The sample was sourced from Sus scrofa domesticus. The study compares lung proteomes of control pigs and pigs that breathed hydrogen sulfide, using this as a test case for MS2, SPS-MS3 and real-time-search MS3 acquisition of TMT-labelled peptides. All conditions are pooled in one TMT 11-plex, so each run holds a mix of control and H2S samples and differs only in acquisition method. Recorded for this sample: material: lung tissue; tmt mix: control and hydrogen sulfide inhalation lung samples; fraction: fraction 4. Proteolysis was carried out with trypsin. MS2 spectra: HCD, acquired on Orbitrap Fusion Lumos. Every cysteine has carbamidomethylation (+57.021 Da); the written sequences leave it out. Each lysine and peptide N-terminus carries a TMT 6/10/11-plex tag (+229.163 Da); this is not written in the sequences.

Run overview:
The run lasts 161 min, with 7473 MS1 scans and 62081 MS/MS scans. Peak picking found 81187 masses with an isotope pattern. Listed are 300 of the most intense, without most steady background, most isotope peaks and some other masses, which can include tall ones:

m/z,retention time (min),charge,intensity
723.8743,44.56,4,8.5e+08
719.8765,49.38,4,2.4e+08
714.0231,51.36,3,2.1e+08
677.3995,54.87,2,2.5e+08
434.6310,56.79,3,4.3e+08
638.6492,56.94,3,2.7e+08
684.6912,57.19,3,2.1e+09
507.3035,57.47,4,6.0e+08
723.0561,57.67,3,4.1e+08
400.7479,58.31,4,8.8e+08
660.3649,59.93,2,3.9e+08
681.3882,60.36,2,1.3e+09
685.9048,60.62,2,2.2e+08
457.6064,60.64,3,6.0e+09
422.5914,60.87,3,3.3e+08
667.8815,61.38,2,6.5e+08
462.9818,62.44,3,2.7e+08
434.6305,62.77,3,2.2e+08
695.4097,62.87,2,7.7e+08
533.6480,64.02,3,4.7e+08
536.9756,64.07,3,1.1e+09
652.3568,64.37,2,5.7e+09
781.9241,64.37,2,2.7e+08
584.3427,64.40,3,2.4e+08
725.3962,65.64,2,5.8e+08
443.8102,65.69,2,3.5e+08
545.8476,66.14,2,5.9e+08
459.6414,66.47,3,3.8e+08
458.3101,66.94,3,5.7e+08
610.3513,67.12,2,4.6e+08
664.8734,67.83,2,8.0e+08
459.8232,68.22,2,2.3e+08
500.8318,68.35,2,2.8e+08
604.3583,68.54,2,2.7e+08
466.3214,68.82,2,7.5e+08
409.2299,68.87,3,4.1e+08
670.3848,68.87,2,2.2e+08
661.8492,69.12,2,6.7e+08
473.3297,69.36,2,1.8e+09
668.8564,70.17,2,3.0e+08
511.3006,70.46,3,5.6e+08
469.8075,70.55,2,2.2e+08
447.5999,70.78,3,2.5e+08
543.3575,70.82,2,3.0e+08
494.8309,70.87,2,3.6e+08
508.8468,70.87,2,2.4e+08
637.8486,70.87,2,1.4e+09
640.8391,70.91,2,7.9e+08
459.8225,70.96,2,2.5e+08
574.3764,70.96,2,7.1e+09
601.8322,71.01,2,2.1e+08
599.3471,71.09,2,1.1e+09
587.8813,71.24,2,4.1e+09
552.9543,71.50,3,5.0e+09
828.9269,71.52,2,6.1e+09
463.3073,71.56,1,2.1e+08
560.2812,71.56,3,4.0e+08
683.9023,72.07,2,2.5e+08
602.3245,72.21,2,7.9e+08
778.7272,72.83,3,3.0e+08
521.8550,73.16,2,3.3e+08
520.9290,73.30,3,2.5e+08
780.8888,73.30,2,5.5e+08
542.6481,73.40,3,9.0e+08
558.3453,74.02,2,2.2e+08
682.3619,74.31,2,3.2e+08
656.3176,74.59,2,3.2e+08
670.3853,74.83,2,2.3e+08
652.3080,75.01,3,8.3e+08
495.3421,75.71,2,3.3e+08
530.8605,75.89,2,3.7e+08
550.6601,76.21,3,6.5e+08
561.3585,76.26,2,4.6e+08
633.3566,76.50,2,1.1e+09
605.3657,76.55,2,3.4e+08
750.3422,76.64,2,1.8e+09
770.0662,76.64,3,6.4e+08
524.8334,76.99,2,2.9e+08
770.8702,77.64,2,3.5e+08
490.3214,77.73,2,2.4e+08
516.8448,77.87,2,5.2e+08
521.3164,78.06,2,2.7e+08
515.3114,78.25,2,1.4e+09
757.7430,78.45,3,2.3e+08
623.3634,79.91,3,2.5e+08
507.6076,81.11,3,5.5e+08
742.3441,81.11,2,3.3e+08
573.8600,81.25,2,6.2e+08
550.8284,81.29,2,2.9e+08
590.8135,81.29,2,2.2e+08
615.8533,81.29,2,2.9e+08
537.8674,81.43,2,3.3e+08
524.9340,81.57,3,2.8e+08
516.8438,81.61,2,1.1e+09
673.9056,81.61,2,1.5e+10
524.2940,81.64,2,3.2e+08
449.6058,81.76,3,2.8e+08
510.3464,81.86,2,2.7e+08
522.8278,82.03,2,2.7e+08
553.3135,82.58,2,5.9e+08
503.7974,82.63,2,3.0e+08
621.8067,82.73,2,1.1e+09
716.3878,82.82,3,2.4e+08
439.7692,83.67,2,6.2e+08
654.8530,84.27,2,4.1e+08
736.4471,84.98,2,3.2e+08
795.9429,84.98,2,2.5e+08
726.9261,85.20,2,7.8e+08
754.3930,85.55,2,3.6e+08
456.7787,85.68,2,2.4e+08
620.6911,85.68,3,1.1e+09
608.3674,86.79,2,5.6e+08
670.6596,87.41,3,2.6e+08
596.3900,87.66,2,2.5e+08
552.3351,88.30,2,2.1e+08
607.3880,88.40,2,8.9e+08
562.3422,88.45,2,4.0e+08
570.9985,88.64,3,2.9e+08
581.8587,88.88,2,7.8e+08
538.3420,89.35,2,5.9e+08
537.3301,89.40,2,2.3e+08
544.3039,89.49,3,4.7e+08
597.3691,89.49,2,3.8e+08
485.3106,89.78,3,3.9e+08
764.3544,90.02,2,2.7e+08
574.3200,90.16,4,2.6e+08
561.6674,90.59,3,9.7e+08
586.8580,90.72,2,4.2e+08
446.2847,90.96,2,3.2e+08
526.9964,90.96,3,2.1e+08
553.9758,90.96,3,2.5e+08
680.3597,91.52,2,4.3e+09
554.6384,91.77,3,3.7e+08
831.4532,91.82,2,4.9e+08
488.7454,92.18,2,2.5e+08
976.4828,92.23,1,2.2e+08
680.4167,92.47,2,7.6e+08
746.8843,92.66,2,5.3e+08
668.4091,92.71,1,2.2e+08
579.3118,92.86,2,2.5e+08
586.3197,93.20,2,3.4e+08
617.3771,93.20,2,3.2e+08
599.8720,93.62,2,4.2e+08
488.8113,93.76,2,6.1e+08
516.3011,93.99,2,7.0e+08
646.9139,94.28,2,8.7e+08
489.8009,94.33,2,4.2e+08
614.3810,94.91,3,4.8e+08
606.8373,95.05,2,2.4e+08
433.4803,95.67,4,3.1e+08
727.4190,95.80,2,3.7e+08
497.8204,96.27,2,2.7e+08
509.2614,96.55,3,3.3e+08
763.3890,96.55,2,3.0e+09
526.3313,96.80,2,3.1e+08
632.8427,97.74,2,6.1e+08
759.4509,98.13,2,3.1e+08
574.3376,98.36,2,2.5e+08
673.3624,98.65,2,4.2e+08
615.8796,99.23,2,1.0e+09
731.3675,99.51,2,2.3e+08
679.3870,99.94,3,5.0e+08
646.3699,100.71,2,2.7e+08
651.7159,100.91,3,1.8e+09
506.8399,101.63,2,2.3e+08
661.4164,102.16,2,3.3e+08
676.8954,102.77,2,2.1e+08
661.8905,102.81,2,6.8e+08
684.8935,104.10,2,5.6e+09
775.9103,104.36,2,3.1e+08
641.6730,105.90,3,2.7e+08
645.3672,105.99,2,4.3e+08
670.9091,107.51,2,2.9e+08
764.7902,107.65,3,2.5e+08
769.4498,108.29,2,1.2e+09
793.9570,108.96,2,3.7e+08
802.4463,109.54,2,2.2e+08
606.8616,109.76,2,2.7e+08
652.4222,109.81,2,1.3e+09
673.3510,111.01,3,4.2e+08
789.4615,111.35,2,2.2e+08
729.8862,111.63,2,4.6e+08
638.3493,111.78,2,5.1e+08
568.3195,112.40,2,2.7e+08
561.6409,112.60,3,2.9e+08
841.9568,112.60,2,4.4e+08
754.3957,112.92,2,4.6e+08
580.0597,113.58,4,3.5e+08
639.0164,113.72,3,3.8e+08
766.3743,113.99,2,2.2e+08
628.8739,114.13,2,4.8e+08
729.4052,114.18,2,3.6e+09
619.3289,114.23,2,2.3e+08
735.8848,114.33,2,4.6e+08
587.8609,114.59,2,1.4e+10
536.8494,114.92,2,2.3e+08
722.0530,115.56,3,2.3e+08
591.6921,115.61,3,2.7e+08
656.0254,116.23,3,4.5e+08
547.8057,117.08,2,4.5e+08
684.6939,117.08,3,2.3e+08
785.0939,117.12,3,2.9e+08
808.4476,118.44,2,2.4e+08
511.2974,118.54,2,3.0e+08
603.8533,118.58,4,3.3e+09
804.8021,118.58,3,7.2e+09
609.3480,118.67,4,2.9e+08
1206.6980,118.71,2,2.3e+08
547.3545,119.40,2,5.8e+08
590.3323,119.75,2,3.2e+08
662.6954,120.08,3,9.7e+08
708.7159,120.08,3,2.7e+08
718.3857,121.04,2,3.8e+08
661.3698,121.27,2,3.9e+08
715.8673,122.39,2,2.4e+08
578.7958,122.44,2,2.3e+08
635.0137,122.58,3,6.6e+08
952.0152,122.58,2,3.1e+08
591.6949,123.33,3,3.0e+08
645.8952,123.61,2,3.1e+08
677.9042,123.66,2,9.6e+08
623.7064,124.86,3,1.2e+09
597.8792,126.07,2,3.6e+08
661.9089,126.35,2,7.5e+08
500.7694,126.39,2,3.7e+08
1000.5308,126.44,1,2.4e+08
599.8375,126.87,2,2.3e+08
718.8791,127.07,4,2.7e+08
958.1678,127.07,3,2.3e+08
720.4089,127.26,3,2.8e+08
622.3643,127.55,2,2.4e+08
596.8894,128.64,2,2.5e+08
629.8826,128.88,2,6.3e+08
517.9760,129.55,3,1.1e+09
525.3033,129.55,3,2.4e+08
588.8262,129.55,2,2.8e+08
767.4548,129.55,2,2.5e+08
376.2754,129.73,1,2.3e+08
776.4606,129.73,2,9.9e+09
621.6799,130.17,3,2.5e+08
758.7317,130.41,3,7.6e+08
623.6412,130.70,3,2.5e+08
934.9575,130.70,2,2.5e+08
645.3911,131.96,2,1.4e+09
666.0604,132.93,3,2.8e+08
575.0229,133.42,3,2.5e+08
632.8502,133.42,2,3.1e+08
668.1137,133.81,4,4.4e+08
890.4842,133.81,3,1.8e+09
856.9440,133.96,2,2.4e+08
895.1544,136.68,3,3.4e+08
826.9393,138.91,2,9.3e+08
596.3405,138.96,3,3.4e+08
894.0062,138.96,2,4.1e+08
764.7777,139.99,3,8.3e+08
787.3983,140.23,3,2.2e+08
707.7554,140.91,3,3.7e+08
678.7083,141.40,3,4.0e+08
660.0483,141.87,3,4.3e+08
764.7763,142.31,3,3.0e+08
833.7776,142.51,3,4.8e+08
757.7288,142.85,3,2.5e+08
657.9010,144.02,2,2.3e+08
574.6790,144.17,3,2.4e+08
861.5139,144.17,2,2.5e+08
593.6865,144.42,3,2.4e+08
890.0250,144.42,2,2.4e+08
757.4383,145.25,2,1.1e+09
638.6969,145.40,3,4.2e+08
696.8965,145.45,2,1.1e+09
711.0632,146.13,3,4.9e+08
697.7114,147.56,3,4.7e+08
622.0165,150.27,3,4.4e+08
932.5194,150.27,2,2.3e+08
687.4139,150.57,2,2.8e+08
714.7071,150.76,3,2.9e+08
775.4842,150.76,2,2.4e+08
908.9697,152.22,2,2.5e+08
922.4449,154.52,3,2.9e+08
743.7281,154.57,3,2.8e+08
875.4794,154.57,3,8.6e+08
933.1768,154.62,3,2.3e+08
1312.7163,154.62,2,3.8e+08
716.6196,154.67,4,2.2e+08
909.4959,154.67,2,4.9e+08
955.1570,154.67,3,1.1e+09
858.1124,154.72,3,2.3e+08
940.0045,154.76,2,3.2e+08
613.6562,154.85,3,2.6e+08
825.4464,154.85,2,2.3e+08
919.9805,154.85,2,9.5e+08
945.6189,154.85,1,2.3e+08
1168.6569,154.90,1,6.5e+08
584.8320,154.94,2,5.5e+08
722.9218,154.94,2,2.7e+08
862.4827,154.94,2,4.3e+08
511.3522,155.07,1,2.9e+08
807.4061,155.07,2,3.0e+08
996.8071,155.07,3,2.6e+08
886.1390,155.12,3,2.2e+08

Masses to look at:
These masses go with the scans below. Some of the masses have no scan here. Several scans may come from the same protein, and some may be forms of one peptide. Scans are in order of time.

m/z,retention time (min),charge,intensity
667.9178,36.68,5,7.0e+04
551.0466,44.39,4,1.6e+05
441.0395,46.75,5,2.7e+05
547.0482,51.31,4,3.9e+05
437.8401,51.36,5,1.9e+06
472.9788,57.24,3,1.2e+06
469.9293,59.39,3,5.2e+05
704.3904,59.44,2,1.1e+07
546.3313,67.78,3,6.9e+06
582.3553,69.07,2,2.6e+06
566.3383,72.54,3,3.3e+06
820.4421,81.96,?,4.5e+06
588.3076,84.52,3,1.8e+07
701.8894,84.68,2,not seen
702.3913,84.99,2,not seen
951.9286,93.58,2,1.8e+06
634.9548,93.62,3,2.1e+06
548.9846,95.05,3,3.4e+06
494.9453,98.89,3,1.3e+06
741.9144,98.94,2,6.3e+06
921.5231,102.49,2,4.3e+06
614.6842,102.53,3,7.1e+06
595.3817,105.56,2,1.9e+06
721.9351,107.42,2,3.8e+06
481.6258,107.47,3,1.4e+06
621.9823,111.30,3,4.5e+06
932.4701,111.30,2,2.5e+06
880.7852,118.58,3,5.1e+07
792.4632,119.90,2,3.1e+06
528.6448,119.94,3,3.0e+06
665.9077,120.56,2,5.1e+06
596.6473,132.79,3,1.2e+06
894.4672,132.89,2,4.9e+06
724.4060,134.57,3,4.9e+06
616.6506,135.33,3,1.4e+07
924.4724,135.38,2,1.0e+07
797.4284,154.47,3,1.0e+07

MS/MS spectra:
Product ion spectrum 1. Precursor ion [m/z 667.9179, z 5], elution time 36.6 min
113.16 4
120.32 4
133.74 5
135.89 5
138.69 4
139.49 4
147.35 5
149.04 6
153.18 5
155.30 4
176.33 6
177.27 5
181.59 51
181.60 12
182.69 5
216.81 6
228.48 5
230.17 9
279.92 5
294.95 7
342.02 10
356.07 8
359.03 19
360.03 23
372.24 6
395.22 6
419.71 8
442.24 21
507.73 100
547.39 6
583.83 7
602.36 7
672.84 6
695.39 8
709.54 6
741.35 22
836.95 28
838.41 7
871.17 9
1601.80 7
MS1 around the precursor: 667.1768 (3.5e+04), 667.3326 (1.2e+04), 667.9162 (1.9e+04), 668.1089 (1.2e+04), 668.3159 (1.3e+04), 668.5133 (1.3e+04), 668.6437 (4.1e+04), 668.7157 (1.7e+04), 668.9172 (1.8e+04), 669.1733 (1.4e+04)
What each peak is: none made
Leading candidate: unknown

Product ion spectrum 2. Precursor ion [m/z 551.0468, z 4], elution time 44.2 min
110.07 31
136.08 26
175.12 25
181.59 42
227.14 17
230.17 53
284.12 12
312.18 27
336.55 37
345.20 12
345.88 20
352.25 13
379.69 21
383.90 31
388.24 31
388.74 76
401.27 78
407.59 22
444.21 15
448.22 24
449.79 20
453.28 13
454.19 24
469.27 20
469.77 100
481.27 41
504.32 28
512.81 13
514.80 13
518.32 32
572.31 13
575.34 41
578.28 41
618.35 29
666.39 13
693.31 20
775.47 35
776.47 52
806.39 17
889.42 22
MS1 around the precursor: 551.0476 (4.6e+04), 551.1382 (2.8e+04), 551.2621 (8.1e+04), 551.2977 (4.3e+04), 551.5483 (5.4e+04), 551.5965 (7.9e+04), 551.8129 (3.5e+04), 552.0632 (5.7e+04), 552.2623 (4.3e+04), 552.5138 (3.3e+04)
What each peak is: 110.07 -> immonium H, 175.12 -> y1, 230.17 -> intact tag, 312.18 -> y2, 345.20 -> b1, 345.88 -> b5+++, 383.90 -> b6+++, 401.27 -> b3++, 449.79 -> b4++, 518.32 -> b5++, 575.34 -> b6++, 578.28 -> y4, 693.31 -> y5, 806.39 -> y6, 889.42 -> y7-CH4SO
Leading candidate: DVKPHNVM(ox)IDHEHR - almost certain
From: Casein kinase II subunit alpha (CSNK2A1, A0A5G2R4G4)

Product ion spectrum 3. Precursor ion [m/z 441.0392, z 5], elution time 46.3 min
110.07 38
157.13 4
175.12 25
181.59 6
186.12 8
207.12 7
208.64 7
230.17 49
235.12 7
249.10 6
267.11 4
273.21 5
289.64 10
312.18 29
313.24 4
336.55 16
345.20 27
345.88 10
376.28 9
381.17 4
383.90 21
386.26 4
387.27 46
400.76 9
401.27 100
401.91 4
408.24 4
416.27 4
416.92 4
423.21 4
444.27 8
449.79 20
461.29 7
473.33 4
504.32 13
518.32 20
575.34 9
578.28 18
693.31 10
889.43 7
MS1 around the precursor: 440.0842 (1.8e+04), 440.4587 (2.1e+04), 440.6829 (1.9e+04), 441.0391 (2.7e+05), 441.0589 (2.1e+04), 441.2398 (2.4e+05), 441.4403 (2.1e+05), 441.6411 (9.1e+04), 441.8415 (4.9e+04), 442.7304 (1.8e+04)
The same neutral mass as scan 2, at another charge, but 2 min later. Shared peaks include that scan's b5++, b5+++, b6++, b6+++, y1, y2, y4 and y5.
What each peak is: 110.07 -> immonium H, 175.12 -> y1, 207.12 -> internal-PH-CO, 230.17 -> intact tag, 235.12 -> internal-PH, 249.10 -> internal-HE-H2O, 267.11 -> internal-HE, 289.64 -> y4++, 312.18 -> y2, 345.20 -> b1, 345.88 -> b5+++, 383.90 -> b6+++, 401.27 -> b3++, 416.27 -> a2, 416.92 -> b7+++, 423.21 -> y3-H2O, 444.27 -> b2, 449.79 -> b4++, 518.32 -> b5++, 575.34 -> b6++, 578.28 -> y4, 693.31 -> y5, 889.43 -> y7-CH4SO
Leading candidate: DVKPHNVM(ox)IDHEHR - almost certain
From: Casein kinase II subunit alpha (CSNK2A1, A0A5G2R4G4)

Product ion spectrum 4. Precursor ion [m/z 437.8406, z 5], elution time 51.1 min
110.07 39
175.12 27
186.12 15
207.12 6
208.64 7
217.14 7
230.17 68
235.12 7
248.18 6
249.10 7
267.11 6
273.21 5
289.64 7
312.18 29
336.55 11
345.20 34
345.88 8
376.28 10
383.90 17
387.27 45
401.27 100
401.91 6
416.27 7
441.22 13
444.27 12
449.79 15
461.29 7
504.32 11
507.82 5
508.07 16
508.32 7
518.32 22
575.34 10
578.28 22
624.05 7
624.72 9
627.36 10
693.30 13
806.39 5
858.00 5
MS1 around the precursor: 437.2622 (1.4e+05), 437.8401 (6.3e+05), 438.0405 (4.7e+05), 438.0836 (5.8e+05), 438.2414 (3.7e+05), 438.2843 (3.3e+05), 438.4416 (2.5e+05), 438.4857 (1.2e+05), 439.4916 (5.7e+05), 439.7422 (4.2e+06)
Compared with scan 2, this peptide measures about 15.99 Da lighter. Shared peaks include scan 2's b5+++, b6++, b6+++, y1, y2, y4, y5 and y6.
What each peak is: 110.07 -> immonium H, 175.12 -> y1, 207.12 -> internal-PH-CO, 230.17 -> intact tag, 235.12 -> internal-PH, 249.10 -> internal-HE-H2O, 267.11 -> internal-HE, 289.64 -> y4++, 312.18 -> y2, 345.20 -> b1, 345.88 -> b5+++, 383.90 -> b6+++, 401.27 -> b3++, 416.27 -> a2, 441.22 -> y3, 444.27 -> b2, 449.79 -> b4++, 518.32 -> b5++, 575.34 -> b6++, 578.28 -> y4, 693.30 -> y5, 806.39 -> y6
Leading candidate: DVKPHNVMIDHEHR - almost certain
From: Casein kinase II subunit alpha (CSNK2A1, A0A5G2R4G4)

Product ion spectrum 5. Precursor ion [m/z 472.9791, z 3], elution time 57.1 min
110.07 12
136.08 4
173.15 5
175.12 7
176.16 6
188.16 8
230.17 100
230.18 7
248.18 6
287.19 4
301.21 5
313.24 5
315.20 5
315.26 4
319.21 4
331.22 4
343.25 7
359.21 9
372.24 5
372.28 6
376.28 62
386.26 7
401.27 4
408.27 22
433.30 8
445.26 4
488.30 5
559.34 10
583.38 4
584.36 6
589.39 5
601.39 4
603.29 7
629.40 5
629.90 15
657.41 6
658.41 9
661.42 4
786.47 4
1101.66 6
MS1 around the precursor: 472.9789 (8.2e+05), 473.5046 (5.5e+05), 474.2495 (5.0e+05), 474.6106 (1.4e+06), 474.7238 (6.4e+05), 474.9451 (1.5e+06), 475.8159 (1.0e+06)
What each peak is: none made
Leading candidate: no peptide assigned

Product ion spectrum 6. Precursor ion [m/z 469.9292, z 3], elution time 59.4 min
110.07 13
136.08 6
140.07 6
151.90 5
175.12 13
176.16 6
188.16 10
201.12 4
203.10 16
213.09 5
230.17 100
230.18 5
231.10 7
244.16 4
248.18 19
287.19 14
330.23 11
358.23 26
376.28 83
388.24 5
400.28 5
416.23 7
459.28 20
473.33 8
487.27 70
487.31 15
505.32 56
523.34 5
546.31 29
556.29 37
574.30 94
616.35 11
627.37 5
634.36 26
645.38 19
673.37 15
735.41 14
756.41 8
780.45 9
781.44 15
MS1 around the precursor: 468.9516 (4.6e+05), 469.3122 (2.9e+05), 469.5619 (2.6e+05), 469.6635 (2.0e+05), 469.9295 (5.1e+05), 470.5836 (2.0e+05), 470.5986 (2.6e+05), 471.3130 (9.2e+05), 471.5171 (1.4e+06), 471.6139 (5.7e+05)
What each peak is: 201.12 -> internal-VT, 203.10 -> internal-TE-CO, 213.09 -> internal-TE-H2O, 230.17 -> intact tag, 231.10 -> internal-TE, 244.16 -> y2-H2O++, 287.19 -> b1, 330.23 -> a2, 358.23 -> b2, 376.28 -> y1, 459.28 -> a3, 487.27 -> b3, 487.31 -> y2-H2O, 505.32 -> y2, 546.31 -> a4, 556.29 -> b4-H2O, 574.30 -> b4, 616.35 -> y3-H2O, 634.36 -> y3, 645.38 -> a5, 673.37 -> b5, 735.41 -> y4, 756.41 -> b6-H2O
Leading candidate: GAESVTEEK - almost certain
From: Signal transducer and activator of transcription 5A (STAT5A, Q9TUZ1) (or a close relative)

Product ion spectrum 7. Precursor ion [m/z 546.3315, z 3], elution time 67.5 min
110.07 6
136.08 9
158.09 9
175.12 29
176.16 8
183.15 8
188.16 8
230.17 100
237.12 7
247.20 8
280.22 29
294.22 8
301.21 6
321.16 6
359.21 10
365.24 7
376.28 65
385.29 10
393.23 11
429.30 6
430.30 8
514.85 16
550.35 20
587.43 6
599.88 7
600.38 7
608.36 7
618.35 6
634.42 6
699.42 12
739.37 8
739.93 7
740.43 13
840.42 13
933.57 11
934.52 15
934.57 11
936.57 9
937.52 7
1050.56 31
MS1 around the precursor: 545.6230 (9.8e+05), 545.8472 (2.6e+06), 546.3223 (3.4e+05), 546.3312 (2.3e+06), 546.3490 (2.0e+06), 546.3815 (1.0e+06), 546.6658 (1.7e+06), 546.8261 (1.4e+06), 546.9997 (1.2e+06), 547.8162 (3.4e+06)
What each peak is: 136.08 -> immonium Y, 158.09 -> y1-NH3, 175.12 -> y1, 230.17 -> intact tag, 294.22 -> b1++, 321.16 -> y2-NH3, 550.35 -> b7++, 587.43 -> b1, 599.88 -> b8++, 600.38 -> b8++ iso1, 739.37 -> y7, 840.42 -> y8, 1050.56 -> y10
Leading candidate: KPITSGGVTYR - almost certain
From: Four and a half LIM domains 2 (A0A8D0JZQ8)

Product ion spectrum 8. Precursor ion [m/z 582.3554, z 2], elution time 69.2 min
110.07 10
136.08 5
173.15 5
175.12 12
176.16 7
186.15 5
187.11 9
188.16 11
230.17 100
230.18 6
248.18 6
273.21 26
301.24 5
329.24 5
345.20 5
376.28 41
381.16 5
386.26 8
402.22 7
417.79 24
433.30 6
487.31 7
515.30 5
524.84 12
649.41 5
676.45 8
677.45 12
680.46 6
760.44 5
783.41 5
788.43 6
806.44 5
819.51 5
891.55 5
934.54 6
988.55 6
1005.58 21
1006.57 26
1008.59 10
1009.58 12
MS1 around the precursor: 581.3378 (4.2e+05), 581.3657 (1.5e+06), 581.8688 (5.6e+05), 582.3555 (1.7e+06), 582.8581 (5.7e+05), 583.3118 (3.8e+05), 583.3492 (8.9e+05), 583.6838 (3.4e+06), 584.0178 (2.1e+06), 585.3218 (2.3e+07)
What each peak is: 230.17 -> intact tag, 345.20 -> b1, 376.28 -> y1, 402.22 -> b2, 487.31 -> a3, 515.30 -> b3, 649.41 -> y4, 760.44 -> a6, 788.43 -> b6, 819.51 -> y6
Leading candidate: DGISSVK - highly likely
From: Mitotic checkpoint protein BUB3 (BUB3, A0A8D1EXB9)

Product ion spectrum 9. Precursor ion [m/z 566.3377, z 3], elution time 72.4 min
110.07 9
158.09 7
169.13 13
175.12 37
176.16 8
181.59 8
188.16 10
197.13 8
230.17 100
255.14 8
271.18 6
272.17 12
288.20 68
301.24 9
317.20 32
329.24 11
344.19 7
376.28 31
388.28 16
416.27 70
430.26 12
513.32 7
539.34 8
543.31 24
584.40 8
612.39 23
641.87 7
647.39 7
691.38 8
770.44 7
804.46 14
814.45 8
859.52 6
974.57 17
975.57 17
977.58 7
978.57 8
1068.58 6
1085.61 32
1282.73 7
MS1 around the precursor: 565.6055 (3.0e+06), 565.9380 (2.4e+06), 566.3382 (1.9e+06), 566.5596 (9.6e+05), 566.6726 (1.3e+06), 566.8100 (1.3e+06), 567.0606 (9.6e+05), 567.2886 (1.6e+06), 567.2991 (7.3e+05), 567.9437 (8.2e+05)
What each peak is: 158.09 -> y1-NH3, 169.13 -> internal-VP-CO, 175.12 -> y1, 197.13 -> internal-VP, 230.17 -> intact tag, 255.14 -> y2-NH3, 272.17 -> y2, 317.20 -> b1, 388.28 -> a2, 416.27 -> b2, 430.26 -> y5++, 513.32 -> b3, 543.31 -> y7++, 584.40 -> a4, 612.39 -> b4, 814.45 -> internal-PETEK, 859.52 -> y5, 1068.58 -> b8, 1085.61 -> y7
Leading candidate: SVPVPETEKPR - almost certain
From: Zinc finger CCCH-type containing 11A (ZC3H11A, A0A0B8RYZ4)

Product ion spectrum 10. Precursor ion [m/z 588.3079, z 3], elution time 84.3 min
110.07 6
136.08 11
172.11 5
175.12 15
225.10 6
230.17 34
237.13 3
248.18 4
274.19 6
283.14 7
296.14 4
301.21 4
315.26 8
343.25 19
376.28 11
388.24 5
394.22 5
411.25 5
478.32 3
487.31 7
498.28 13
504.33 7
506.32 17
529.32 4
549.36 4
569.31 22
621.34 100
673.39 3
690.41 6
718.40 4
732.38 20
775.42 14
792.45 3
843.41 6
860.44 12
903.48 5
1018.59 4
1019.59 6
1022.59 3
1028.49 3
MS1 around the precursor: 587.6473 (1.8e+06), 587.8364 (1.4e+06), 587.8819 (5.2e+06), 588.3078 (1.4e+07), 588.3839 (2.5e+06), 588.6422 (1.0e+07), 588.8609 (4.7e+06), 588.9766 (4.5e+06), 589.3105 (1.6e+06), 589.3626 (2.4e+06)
What each peak is: 110.07 -> immonium H, 136.08 -> immonium Y, 175.12 -> y1, 225.10 -> internal-SH, 230.17 -> intact tag, 237.13 -> internal-HV, 274.19 -> y2, 283.14 -> internal-PGQ, 296.14 -> internal-ASH, 315.26 -> a1, 343.25 -> b1, 394.22 -> y3-NH3, 411.25 -> y3, 478.32 -> a2, 498.28 -> y4, 506.32 -> b2, 569.31 -> y5, 621.34 -> b3, 718.40 -> b4, 732.38 -> y6, 775.42 -> b5, 843.41 -> y7-NH3, 860.44 -> y7, 903.48 -> b6, 1028.49 -> y9-NH3
Leading candidate: LYDPGQQYASHVR - almost certain
From: Rho GTPase activating protein 45 (ARHGAP45, A0A8D1FI52)

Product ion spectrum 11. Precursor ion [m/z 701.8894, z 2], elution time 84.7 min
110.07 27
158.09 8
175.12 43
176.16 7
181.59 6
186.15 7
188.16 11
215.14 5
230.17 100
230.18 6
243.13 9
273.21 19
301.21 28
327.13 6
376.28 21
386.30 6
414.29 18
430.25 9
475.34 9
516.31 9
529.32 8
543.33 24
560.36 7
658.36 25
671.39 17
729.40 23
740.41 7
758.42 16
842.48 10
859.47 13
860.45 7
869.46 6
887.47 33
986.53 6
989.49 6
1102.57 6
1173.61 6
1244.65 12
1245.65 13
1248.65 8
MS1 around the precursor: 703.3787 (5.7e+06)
What each peak is: 158.09 -> y1-NH3, 175.12 -> y1, 215.14 -> internal-LE-CO, 230.17 -> intact tag, 243.13 -> internal-LE, 273.21 -> a1, 301.21 -> b1, 386.30 -> a2, 414.29 -> b2, 516.31 -> y4, 543.33 -> b3, 671.39 -> b4, 740.41 -> b5-H2O, 758.42 -> b5, 859.47 -> a6, 860.45 -> y7, 869.46 -> b6-H2O, 887.47 -> b6, 986.53 -> b7, 989.49 -> y8, 1102.57 -> y9
Leading candidate: ALEQSEVLER - almost certain
From: Nuclease EXOG, mitochondrial (A0A8D1Q4B3)

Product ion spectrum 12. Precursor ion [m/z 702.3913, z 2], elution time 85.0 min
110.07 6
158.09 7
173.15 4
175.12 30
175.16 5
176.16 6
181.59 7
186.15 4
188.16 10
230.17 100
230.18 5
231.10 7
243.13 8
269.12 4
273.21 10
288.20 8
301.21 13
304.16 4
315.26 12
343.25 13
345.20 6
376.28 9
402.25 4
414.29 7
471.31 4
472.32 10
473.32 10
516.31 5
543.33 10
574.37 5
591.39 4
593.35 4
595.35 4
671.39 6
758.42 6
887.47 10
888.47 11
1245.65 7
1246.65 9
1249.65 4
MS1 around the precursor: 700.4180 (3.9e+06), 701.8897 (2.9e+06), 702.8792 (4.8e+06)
What each peak is: 158.09 -> y1-NH3, 175.12 -> y1, 230.17 -> intact tag, 273.21 -> a1, 301.21 -> b1, 304.16 -> y2, 414.29 -> b2, 516.31 -> y4, 543.33 -> b3, 671.39 -> b4, 758.42 -> b5, 887.47 -> b6, 888.47 -> b6 iso1
Leading candidate: ALEQSEVLER with an M+1 precursor - almost certain
From: Nuclease EXOG, mitochondrial (A0A8D1Q4B3)

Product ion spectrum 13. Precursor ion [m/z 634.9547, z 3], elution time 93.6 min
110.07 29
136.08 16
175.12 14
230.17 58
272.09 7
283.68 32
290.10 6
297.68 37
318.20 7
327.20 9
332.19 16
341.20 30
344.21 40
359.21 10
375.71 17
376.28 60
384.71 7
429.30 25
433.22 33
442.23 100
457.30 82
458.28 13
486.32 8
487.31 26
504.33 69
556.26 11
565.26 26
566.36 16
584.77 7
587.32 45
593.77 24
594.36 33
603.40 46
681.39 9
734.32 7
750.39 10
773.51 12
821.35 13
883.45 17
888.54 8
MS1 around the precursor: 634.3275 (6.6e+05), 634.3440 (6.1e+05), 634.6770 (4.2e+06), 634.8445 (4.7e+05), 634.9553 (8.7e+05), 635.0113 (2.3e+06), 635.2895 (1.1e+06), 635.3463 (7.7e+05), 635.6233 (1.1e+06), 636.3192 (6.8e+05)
What each peak is: 136.08 -> immonium Y, 175.12 -> y1, 230.17 -> intact tag, 359.21 -> b1, 458.28 -> b2, 587.32 -> b3, 734.32 -> y6, 750.39 -> b4, 821.35 -> y7
Leading candidate: EVEYCTASGSWNDR - highly likely
From: protein-tyrosine-phosphatase (PTPRM, A0A4X1VRT3)

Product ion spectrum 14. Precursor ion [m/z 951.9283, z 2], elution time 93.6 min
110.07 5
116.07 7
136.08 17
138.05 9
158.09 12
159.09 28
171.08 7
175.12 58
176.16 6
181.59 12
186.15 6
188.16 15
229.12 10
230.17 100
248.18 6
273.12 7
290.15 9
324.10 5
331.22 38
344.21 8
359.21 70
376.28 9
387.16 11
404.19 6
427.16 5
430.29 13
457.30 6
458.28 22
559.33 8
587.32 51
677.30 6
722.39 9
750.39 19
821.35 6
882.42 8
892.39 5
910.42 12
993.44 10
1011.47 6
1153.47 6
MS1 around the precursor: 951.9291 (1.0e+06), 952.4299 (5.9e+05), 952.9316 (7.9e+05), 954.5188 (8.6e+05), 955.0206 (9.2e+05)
Same neutral mass as scan 13, at another charge and at about the same time. Shared peaks include scan 13's b1, b2, b3, b4, y1 and y7.
What each peak is: 136.08 -> immonium Y, 158.09 -> y1-NH3, 159.09 -> immonium W, 175.12 -> y1, 229.12 -> internal-VE, 230.17 -> intact tag, 273.12 -> y2-NH3, 290.15 -> y2, 324.10 -> internal-YC, 331.22 -> a1, 359.21 -> b1, 387.16 -> y3-NH3, 404.19 -> y3, 430.29 -> a2, 458.28 -> b2, 559.33 -> a3, 587.32 -> b3, 677.30 -> y5, 722.39 -> a4, 750.39 -> b4, 821.35 -> y7, 882.42 -> a5, 892.39 -> y8, 910.42 -> b5, 993.44 -> y9, 1011.47 -> b6, 1153.47 -> y10
Leading candidate: EVEYCTASGSWNDR - almost certain
From: protein-tyrosine-phosphatase (PTPRM, A0A4X1VRT3)

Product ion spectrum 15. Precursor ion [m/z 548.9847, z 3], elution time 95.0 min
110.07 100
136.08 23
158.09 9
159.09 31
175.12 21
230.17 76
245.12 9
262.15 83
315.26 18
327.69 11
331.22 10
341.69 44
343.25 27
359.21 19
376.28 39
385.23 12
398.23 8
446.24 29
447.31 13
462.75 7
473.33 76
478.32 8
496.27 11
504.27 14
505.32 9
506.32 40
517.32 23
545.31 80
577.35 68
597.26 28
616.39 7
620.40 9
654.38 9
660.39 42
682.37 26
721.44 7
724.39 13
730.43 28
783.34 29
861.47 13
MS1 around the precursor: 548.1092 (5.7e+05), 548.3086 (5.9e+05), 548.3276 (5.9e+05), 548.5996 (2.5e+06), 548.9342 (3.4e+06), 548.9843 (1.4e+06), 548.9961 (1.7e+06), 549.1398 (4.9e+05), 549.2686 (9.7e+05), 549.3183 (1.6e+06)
What each peak is: 110.07 -> immonium H, 230.17 -> intact tag, 331.22 -> a1, 341.69 -> b4++, 359.21 -> b1, 376.28 -> y1, 398.23 -> b5++, 446.24 -> b2, 462.75 -> b6++, 473.33 -> y2, 504.27 -> b7-H2O++, 517.32 -> a3, 545.31 -> b3, 620.40 -> y3, 654.38 -> a4, 682.37 -> b4, 721.44 -> y4
Leading candidate: ESVHLETFPK - almost certain
From: Paired amphipathic helix protein Sin3a (SIN3A, F1SJ69)
Likely interfering peptide: IYAM(ox)HWGYDSR (3+), giving 175.12 -> y1, 262.15 -> y2, 506.32 -> b2, 577.35 -> b3, 597.26 -> y5, 724.39 -> b4, 783.34 -> y6

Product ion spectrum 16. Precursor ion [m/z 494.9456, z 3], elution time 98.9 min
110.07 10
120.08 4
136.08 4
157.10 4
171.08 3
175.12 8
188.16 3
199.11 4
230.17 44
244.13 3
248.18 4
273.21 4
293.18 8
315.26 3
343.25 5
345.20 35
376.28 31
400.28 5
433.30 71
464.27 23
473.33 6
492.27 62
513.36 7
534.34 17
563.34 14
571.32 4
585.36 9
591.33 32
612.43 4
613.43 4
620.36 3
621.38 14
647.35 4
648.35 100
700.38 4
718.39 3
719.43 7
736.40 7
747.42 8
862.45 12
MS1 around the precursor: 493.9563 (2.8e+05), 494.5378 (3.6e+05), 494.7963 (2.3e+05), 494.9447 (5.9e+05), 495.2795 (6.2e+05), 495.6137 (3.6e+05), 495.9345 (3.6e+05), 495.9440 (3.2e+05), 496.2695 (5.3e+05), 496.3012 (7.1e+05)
What each peak is: 120.08 -> immonium F, 157.10 -> internal-VG, 230.17 -> intact tag, 345.20 -> b1, 376.28 -> y1, 433.30 -> y2, 464.27 -> a2, 492.27 -> b2, 534.34 -> y3, 563.34 -> a3, 591.33 -> b3, 620.36 -> a4, 621.38 -> y4, 648.35 -> b4, 718.39 -> y5-H2O, 719.43 -> a5, 736.40 -> y5, 747.42 -> b5, 862.45 -> b6
Leading candidate: DFVGVDSTGK - almost certain
From: Translation initiation factor eIF2B subunit gamma (A0A8D1Z8W7)

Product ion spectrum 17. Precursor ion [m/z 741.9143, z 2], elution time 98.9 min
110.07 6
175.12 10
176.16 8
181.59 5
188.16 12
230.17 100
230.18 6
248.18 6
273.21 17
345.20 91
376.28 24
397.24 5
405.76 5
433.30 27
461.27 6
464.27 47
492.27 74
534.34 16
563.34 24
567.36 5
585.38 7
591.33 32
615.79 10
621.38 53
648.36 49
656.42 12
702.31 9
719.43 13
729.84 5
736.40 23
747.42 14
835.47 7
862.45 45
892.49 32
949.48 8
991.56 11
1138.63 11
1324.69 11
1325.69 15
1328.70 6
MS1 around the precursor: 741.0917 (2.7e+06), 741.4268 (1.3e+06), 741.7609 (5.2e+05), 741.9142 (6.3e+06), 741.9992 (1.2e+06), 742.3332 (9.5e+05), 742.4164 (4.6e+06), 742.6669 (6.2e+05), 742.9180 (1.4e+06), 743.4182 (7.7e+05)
The same neutral mass as scan 16, in a different charge state and at about the same time. Recurring here: that scan's b4, b5, b6, y1, y2, y3, y4 and y5.
What each peak is: 230.17 -> intact tag, 345.20 -> b1, 376.28 -> y1, 433.30 -> y2, 464.27 -> a2, 492.27 -> b2, 534.34 -> y3, 563.34 -> a3, 591.33 -> b3, 621.38 -> y4, 648.36 -> b4, 719.43 -> a5, 736.40 -> y5, 747.42 -> b5, 835.47 -> y6, 862.45 -> b6, 892.49 -> y7, 949.48 -> b7, 991.56 -> y8, 1138.63 -> y9
Leading candidate: DFVGVDSTGK - almost certain
From: Translation initiation factor eIF2B subunit gamma (A0A8D1Z8W7)

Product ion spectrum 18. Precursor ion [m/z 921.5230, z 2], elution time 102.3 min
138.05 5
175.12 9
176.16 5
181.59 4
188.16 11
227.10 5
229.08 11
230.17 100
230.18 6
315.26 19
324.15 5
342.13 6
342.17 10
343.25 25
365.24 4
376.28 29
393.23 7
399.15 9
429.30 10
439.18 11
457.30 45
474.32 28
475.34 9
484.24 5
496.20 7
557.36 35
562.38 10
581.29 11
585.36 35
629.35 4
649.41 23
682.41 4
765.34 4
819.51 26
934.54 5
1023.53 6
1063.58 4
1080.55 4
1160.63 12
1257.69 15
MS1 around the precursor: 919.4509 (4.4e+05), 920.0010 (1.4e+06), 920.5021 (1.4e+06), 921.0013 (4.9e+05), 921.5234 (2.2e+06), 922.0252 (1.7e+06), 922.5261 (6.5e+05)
Compared with scan 8, the neutral mass is about 678.34 Da heavier. Recurring here: that scan's y1, y4 and y6. Shifted by that mass: scan 8's b1 to 1023.53 (b7 here), b2 to 1080.55 (b8 here).
What each peak is: 227.10 -> internal-PE, 230.17 -> intact tag, 315.26 -> a1, 324.15 -> internal-PPE, 342.13 -> internal-PED, 343.25 -> b1, 376.28 -> y1, 399.15 -> internal-PEDG, 429.30 -> a2, 439.18 -> internal-PPED, 457.30 -> b2, 475.34 -> y2, 496.20 -> internal-PPEDG, 557.36 -> a3, 562.38 -> y3, 585.36 -> b3, 629.35 -> y10++, 649.41 -> y4, 682.41 -> b4, 819.51 -> y6, 934.54 -> y7, 1023.53 -> b7, 1063.58 -> y8, 1080.55 -> b8, 1160.63 -> y9, 1257.69 -> y10
Leading candidate: LNQPPEDGISSVK - almost certain
From: Mitotic checkpoint protein BUB3 (BUB3, A0A8D1EXB9)

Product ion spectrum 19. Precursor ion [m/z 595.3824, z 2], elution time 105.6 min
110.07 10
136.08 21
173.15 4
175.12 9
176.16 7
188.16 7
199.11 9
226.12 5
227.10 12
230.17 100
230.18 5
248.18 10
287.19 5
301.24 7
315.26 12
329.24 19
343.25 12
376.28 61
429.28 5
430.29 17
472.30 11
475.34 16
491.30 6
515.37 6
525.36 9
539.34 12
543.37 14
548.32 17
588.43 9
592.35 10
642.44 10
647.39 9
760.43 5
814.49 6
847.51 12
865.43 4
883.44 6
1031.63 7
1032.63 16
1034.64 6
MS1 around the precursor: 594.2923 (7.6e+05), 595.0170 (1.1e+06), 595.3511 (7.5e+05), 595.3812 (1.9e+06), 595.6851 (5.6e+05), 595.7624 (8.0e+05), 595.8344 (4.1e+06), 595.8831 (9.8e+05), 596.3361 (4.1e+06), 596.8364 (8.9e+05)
What each peak is: 230.17 -> intact tag, 315.26 -> a1, 343.25 -> b1, 376.28 -> y1, 430.29 -> b2, 491.30 -> y2, 515.37 -> a3, 525.36 -> b3-H2O, 543.37 -> b3, 548.32 -> y3, 642.44 -> b4, 647.39 -> y4, 814.49 -> b6, 847.51 -> y6
Leading candidate: LSLVGDK - almost certain
From: Phospholipid transfer protein (A0A8D0U5R0)

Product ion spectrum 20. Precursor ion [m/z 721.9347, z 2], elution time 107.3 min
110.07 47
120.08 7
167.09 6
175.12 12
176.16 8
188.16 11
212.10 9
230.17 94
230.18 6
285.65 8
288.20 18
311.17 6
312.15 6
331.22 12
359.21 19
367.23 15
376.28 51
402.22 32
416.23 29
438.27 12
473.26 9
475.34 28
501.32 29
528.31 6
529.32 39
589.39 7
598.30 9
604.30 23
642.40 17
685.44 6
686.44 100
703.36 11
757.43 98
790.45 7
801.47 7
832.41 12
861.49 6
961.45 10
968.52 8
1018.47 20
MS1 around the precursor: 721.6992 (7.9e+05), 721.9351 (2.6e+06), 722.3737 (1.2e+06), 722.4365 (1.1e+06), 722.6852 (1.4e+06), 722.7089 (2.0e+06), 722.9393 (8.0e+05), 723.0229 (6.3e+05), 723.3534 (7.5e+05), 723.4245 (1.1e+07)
What each peak is: 212.10 -> internal-PN, 230.17 -> intact tag, 311.17 -> internal-PNV, 331.22 -> a1, 359.21 -> b1, 376.28 -> y1, 416.23 -> b2, 475.34 -> y2, 501.32 -> a3, 529.32 -> b3, 589.39 -> y3, 642.40 -> b4, 686.44 -> y4, 757.43 -> b5, 801.47 -> y5, 968.52 -> b7
Leading candidate: EGLLDPNVK - almost certain
From: ERI1 exoribonuclease 3 (ERI3, A0A4X1WAQ0)

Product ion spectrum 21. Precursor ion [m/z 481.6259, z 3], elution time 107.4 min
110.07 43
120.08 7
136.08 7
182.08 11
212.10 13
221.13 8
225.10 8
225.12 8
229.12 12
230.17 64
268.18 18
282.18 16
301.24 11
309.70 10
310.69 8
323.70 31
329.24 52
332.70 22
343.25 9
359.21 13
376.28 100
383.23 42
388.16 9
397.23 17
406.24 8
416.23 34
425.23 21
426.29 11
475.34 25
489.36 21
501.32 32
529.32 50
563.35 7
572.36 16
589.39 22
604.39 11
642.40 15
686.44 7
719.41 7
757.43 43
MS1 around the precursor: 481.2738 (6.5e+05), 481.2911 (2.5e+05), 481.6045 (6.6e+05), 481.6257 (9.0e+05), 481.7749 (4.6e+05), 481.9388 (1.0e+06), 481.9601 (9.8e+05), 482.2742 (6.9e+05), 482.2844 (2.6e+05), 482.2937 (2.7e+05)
The same neutral mass as scan 20, at another charge and at about the same time. Shared peaks include that scan's b2, b3, b4, b5, y1, y2, y3 and y4.
What each peak is: 212.10 -> internal-PN, 229.12 -> internal-LD, 230.17 -> intact tag, 359.21 -> b1, 376.28 -> y1, 416.23 -> b2, 475.34 -> y2, 501.32 -> a3, 529.32 -> b3, 572.36 -> y3-NH3, 589.39 -> y3, 642.40 -> b4, 686.44 -> y4, 757.43 -> b5
Leading candidate: EGLLDPNVK - almost certain
From: ERI1 exoribonuclease 3 (ERI3, A0A4X1WAQ0)

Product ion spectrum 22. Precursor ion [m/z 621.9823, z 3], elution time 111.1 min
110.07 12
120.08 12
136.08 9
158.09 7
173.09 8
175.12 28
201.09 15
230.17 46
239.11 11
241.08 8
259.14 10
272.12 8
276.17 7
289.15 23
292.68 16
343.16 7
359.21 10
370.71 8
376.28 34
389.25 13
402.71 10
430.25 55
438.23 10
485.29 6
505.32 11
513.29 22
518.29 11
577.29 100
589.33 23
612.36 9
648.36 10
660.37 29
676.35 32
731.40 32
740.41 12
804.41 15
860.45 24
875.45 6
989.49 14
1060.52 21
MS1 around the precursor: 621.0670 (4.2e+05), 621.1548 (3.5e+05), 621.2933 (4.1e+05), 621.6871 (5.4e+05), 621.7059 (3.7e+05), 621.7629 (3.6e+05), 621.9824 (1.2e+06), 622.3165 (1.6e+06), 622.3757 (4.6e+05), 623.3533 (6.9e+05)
What each peak is: 158.09 -> y1-NH3, 173.09 -> internal-AE-CO, 175.12 -> y1, 201.09 -> internal-AE, 230.17 -> intact tag, 259.14 -> y2-NH3, 272.12 -> internal-EAA, 276.17 -> y2, 343.16 -> internal-EAAA, 359.21 -> b1, 389.25 -> y3, 430.25 -> b2, 513.29 -> b3-CH4SO, 518.29 -> y4, 577.29 -> b3, 589.33 -> y5, 612.36 -> b4-CH4SO, 648.36 -> a4, 660.37 -> y6, 676.35 -> b4, 731.40 -> y7, 740.41 -> b5-CH4SO, 804.41 -> b5, 860.45 -> y8, 875.45 -> b6, 989.49 -> y9, 1060.52 -> y10
Leading candidate: EAM(ox)VQAEEAAAEITR - almost certain
From: Nucleolar protein 56 (NOP56, A0A8D1UG99)

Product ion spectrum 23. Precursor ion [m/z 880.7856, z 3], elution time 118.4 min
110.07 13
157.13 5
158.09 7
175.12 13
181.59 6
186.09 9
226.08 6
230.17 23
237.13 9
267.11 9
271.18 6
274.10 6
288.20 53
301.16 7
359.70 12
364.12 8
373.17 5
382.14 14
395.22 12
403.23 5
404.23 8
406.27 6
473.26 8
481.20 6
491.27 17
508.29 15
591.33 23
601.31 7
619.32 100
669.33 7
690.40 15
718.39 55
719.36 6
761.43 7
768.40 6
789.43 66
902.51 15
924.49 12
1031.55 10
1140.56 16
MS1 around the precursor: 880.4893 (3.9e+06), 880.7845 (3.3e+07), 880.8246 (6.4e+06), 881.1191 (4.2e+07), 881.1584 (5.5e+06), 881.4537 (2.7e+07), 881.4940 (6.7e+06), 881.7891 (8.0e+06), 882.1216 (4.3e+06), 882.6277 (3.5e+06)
What each peak is: 110.07 -> immonium H, 158.09 -> y1-NH3, 175.12 -> y1, 186.09 -> internal-NA, 230.17 -> intact tag, 237.13 -> internal-VH, 267.11 -> internal-HE, 271.18 -> y2-NH3, 274.10 -> internal-SEG, 288.20 -> y2, 364.12 -> internal-HED-H2O, 373.17 -> internal-VSEG, 382.14 -> internal-HED, 403.23 -> y3, 404.23 -> b2, 473.26 -> b3-H2O, 481.20 -> internal-VHED, 491.27 -> b3, 591.33 -> a4, 601.31 -> b4-H2O, 619.32 -> b4, 669.33 -> y5, 690.40 -> a5, 718.39 -> b5, 761.43 -> a6, 768.40 -> y6, 789.43 -> b6, 902.51 -> b7, 924.49 -> y8, 1031.55 -> b8, 1140.56 -> y10
Leading candidate: SSSQVALENANAVSEGVVHEDLR - almost certain
From: Nucleolar protein 56 (NOP56, A0A8D1UG99)

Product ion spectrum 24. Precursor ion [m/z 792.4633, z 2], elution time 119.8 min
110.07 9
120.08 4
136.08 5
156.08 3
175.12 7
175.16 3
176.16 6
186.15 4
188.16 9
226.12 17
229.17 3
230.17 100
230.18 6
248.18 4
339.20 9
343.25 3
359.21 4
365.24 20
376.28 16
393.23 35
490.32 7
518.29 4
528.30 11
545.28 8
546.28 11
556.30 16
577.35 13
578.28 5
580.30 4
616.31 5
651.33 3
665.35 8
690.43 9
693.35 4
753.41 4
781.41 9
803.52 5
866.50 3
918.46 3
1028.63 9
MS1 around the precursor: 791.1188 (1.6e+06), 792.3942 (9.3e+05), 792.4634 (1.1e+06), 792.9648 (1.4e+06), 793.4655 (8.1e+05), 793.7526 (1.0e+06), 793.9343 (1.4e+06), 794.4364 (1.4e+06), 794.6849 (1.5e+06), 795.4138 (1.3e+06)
What each peak is: 136.08 -> immonium Y, 230.17 -> intact tag, 339.20 -> internal-PQI, 365.24 -> a1, 376.28 -> y1, 393.23 -> b1, 490.32 -> y2, 528.30 -> a2, 556.30 -> b2, 577.35 -> y3, 690.43 -> y4, 753.41 -> a4, 781.41 -> b4, 803.52 -> y5, 1028.63 -> y7
Leading candidate: YYPQILSNK - almost certain
From: Caspase recruitment domain-containing protein 19 (A0A8D1IT99)

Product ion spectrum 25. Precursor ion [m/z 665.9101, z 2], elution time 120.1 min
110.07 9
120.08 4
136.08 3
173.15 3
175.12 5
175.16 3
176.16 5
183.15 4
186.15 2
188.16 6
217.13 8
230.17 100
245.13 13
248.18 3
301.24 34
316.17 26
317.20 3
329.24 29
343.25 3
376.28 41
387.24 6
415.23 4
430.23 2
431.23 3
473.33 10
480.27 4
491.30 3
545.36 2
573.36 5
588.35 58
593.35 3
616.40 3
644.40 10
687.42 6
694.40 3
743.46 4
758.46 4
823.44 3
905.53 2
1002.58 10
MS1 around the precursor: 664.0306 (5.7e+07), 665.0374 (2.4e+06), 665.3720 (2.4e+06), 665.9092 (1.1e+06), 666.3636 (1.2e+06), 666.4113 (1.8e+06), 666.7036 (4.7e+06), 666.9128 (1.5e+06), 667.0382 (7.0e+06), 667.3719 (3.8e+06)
What each peak is: 120.08 -> immonium F, 217.13 -> internal-PF-CO, 230.17 -> intact tag, 245.13 -> internal-PF, 301.24 -> a1, 316.17 -> internal-PFA, 329.24 -> b1, 376.28 -> y1, 415.23 -> internal-PFAV, 491.30 -> y2, 545.36 -> a3, 573.36 -> b3, 588.35 -> y3, 616.40 -> a4, 644.40 -> b4, 687.42 -> y4, 743.46 -> b5, 758.46 -> y5, 905.53 -> y6, 1002.58 -> y7
Leading candidate: VPFAVPDK - almost certain
From: Signal transducer and activator of transcription 5A (STAT5A, Q9TUZ1) (or a close relative)

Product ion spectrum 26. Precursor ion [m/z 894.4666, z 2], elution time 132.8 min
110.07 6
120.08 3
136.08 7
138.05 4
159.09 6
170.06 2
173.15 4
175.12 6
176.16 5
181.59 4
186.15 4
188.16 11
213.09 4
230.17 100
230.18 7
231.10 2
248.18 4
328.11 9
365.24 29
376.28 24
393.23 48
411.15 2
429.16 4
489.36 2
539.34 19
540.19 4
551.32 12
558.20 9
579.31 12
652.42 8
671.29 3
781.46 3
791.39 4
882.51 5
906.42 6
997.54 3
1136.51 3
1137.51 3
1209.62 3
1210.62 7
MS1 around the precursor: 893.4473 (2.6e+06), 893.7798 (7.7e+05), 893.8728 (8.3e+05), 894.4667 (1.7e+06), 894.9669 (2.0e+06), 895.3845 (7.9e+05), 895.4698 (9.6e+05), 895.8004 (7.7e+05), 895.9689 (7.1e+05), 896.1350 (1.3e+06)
What each peak is: 136.08 -> immonium Y, 159.09 -> immonium W, 213.09 -> internal-PD, 230.17 -> intact tag, 231.10 -> internal-TE, 328.11 -> internal-PDD, 365.24 -> a1, 376.28 -> y1, 393.23 -> b1, 429.16 -> internal-PDDT, 539.34 -> y2, 551.32 -> a2, 558.20 -> internal-PDDTE, 579.31 -> b2, 652.42 -> y3, 671.29 -> internal-PDDTEI, 781.46 -> y4, 791.39 -> b4, 882.51 -> y5, 906.42 -> b5, 997.54 -> y6, 1136.51 -> b7, 1137.51 -> b7 iso1, 1209.62 -> y8
Leading candidate: YWPDDTEIYK - almost certain
From: protein-tyrosine-phosphatase (PTPRM, A0A4X1VRT3)

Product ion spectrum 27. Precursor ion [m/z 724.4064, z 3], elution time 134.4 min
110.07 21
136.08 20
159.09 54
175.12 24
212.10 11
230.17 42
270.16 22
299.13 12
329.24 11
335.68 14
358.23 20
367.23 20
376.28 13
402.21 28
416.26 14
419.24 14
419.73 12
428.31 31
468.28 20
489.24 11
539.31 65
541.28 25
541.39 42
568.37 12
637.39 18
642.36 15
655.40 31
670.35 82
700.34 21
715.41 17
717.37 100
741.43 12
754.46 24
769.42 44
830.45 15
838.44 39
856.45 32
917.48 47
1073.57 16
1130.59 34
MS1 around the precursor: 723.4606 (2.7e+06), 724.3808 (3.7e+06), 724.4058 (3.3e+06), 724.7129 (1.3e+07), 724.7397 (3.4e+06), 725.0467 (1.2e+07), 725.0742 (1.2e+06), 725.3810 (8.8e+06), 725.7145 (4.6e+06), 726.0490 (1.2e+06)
What each peak is: 136.08 -> immonium Y, 175.12 -> y1, 230.17 -> intact tag, 358.23 -> b2, 568.37 -> b4, 637.39 -> b5-H2O, 655.40 -> b5, 754.46 -> b6
Leading candidate: GAPISVYQVIVEEERPR - highly likely

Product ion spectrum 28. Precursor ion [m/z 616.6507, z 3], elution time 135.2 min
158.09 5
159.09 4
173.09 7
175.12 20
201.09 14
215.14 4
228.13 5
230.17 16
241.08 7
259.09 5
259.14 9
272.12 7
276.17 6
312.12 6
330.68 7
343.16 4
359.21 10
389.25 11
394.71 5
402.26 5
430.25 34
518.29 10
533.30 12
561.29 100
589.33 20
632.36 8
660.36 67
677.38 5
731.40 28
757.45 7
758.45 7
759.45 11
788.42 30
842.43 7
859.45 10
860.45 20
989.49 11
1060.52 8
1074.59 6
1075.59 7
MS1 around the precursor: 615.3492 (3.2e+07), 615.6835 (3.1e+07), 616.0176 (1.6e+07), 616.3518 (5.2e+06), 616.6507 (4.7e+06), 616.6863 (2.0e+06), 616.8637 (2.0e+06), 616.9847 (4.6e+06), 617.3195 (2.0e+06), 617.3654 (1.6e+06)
Compared with scan 22, the neutral mass is about 15.99 Da lighter. Recurring here: scan 22's y2, y3, y4, y5, y7, y8, y9 and y10. Moved by the same mass: scan 22's b3 to 561.29, b4 to 660.36, b5 to 788.42, b6 to 859.45.
What each peak is: 158.09 -> y1-NH3, 173.09 -> internal-AE-CO, 175.12 -> y1, 201.09 -> internal-AE, 215.14 -> internal-IT, 228.13 -> internal-VQ, 230.17 -> intact tag, 241.08 -> internal-EE-H2O, 259.09 -> internal-EE, 259.14 -> y2-NH3, 272.12 -> internal-EAA, 276.17 -> y2, 343.16 -> internal-EAAA, 359.21 -> b1, 389.25 -> y3, 402.26 -> a2, 430.25 -> b2, 518.29 -> y4, 533.30 -> a3, 561.29 -> b3, 589.33 -> y5, 632.36 -> a4, 660.36 -> b4, 731.40 -> y7, 788.42 -> b5, 842.43 -> b6-NH3, 859.45 -> b6, 860.45 -> y8, 989.49 -> y9, 1060.52 -> y10
Leading candidate: EAMVQAEEAAAEITR - almost certain
From: Nucleolar protein 56 (NOP56, A0A8D1UG99)

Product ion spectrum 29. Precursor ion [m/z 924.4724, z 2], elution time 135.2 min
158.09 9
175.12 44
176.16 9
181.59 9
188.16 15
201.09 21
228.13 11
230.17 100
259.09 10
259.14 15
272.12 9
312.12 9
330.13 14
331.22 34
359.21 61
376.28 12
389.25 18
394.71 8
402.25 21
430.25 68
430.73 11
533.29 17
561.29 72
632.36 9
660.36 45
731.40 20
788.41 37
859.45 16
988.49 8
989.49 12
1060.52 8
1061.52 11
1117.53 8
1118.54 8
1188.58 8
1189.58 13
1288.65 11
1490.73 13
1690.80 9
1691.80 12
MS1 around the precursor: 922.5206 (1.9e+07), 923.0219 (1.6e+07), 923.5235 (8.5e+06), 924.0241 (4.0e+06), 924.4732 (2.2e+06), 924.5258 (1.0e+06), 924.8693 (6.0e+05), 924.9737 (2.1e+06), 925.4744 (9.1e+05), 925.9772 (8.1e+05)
The same neutral mass as scan 28, in a different charge state and at about the same time. The peaks in common include scan 28's b4, b5, b6, y1, y3, y7, y9 and y10.
What each peak is: 158.09 -> y1-NH3, 175.12 -> y1, 201.09 -> internal-AE, 228.13 -> internal-VQ, 230.17 -> intact tag, 259.09 -> internal-EE, 259.14 -> y2-NH3, 272.12 -> internal-EAA, 312.12 -> internal-AEE-H2O, 330.13 -> internal-AEE, 331.22 -> a1, 359.21 -> b1, 389.25 -> y3, 402.25 -> a2, 430.25 -> b2, 430.73 -> y8++, 533.29 -> a3, 561.29 -> b3, 632.36 -> a4, 660.36 -> b4, 731.40 -> y7, 788.41 -> b5, 859.45 -> b6, 988.49 -> b7, 989.49 -> y9, 1060.52 -> y10, 1117.53 -> b8, 1118.54 -> b8 iso1, 1188.58 -> b9
Leading candidate: EAMVQAEEAAAEITR - almost certain
From: Nucleolar protein 56 (NOP56, A0A8D1UG99)

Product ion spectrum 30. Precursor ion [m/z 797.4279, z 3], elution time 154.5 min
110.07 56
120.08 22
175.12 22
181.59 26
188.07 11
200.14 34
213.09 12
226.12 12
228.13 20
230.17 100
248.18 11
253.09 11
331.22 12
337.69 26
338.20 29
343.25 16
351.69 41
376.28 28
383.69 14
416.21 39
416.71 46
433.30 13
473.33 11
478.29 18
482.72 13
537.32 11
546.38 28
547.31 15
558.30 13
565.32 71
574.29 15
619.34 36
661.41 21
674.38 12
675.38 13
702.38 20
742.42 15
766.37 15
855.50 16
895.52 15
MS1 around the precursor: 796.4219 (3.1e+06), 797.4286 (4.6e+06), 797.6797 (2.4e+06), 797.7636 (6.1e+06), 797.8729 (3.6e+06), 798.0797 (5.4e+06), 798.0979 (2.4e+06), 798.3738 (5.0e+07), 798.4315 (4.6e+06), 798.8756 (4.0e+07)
What each peak is: 120.08 -> immonium F, 175.12 -> y1, 230.17 -> intact tag, 558.30 -> y5, 619.34 -> b5, 702.38 -> b6-CH4SO, 742.42 -> y7, 766.37 -> b6, 855.50 -> y8
Leading candidate: GFGGAM(ox)TDAAALNILALSPQAR - highly likely
From: Lysosomal acid glucosylceramidase (GBA1, Q70KH2)

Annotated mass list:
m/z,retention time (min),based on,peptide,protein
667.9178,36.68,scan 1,unknown,-
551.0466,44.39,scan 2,DVKPHNVM(ox)IDHEHR,CSNK2A1
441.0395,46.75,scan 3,DVKPHNVM(ox)IDHEHR,CSNK2A1
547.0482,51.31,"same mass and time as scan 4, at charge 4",DVKPHNVMIDHEHR,CSNK2A1
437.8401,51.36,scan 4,DVKPHNVMIDHEHR,CSNK2A1
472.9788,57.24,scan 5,unknown,-
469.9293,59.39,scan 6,GAESVTEEK,STAT5A (or a close relative)
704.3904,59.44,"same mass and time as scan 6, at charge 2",GAESVTEEK,STAT5A (or a close relative)
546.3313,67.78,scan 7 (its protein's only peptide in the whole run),KPITSGGVTYR,Four and a half LIM domains 2 (A0A8D0JZQ8) (rests on one peptide)
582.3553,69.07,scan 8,DGISSVK,BUB3
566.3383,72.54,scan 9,SVPVPETEKPR,ZC3H11A
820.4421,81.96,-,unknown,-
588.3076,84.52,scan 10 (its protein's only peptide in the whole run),LYDPGQQYASHVR,ARHGAP45 (rests on one peptide)
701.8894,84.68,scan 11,ALEQSEVLER,"Nuclease EXOG, mitochondrial (A0A8D1Q4B3)"
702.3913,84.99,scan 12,ALEQSEVLER with an M+1 precursor,"Nuclease EXOG, mitochondrial (A0A8D1Q4B3)"
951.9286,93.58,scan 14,EVEYCTASGSWNDR,PTPRM
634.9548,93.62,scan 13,EVEYCTASGSWNDR,PTPRM
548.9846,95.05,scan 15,ESVHLETFPK,SIN3A
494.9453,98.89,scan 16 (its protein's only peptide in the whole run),DFVGVDSTGK,Translation initiation factor eIF2B subunit gamma (A0A8D1Z8W7) (rests on one peptide)
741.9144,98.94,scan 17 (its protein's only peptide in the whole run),DFVGVDSTGK,Translation initiation factor eIF2B subunit gamma (A0A8D1Z8W7) (rests on one peptide)
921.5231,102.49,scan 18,LNQPPEDGISSVK,BUB3
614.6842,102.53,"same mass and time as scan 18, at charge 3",LNQPPEDGISSVK,BUB3
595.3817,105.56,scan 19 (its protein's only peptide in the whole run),LSLVGDK,Phospholipid transfer protein (A0A8D0U5R0) (rests on one peptide)
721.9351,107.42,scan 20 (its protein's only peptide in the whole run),EGLLDPNVK,ERI3 (rests on one peptide)
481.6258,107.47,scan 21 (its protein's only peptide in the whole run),EGLLDPNVK,ERI3 (rests on one peptide)
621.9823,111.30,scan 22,EAM(ox)VQAEEAAAEITR,NOP56
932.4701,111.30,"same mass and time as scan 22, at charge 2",EAM(ox)VQAEEAAAEITR,NOP56
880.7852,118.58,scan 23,SSSQVALENANAVSEGVVHEDLR,NOP56
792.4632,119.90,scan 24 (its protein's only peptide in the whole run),YYPQILSNK,Caspase recruitment domain-containing protein 19 (A0A8D1IT99) (rests on one peptide)
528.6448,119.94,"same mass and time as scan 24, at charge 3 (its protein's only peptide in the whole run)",YYPQILSNK,Caspase recruitment domain-containing protein 19 (A0A8D1IT99) (rests on one peptide)
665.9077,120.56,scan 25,VPFAVPDK,STAT5A (or a close relative)
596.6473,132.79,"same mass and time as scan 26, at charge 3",YWPDDTEIYK,PTPRM
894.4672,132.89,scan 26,YWPDDTEIYK,PTPRM
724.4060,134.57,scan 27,GAPISVYQVIVEEERPR,-
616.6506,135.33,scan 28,EAMVQAEEAAAEITR,NOP56
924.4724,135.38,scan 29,EAMVQAEEAAAEITR,NOP56
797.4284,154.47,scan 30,GFGGAM(ox)TDAAALNILALSPQAR,GBA1

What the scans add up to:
- Scans 6 and 25: 2 peptides of Signal transducer and activator of transcription 5A (STAT5A, Q9TUZ1). These scans cover residues 431-439 and 494-501 of its 799 residues. Each could also come from a close relative.
- Scans 8 and 18: 2 peptides of Mitotic checkpoint protein BUB3 (BUB3, A0A8D1EXB9). These scans cover residues 9-21 of its 334 residues.
- Scans 13, 14 and 26: 2 peptides of protein-tyrosine-phosphatase (PTPRM, A0A4X1VRT3). These scans cover residues 317-330 and 1049-1058 of its 1521 residues.
- Scans 22, 23, 28 and 29: 2 peptides of Nucleolar protein 56 (NOP56, A0A8D1UG99). These scans cover residues 55-77 and 429-443 of its 602 residues.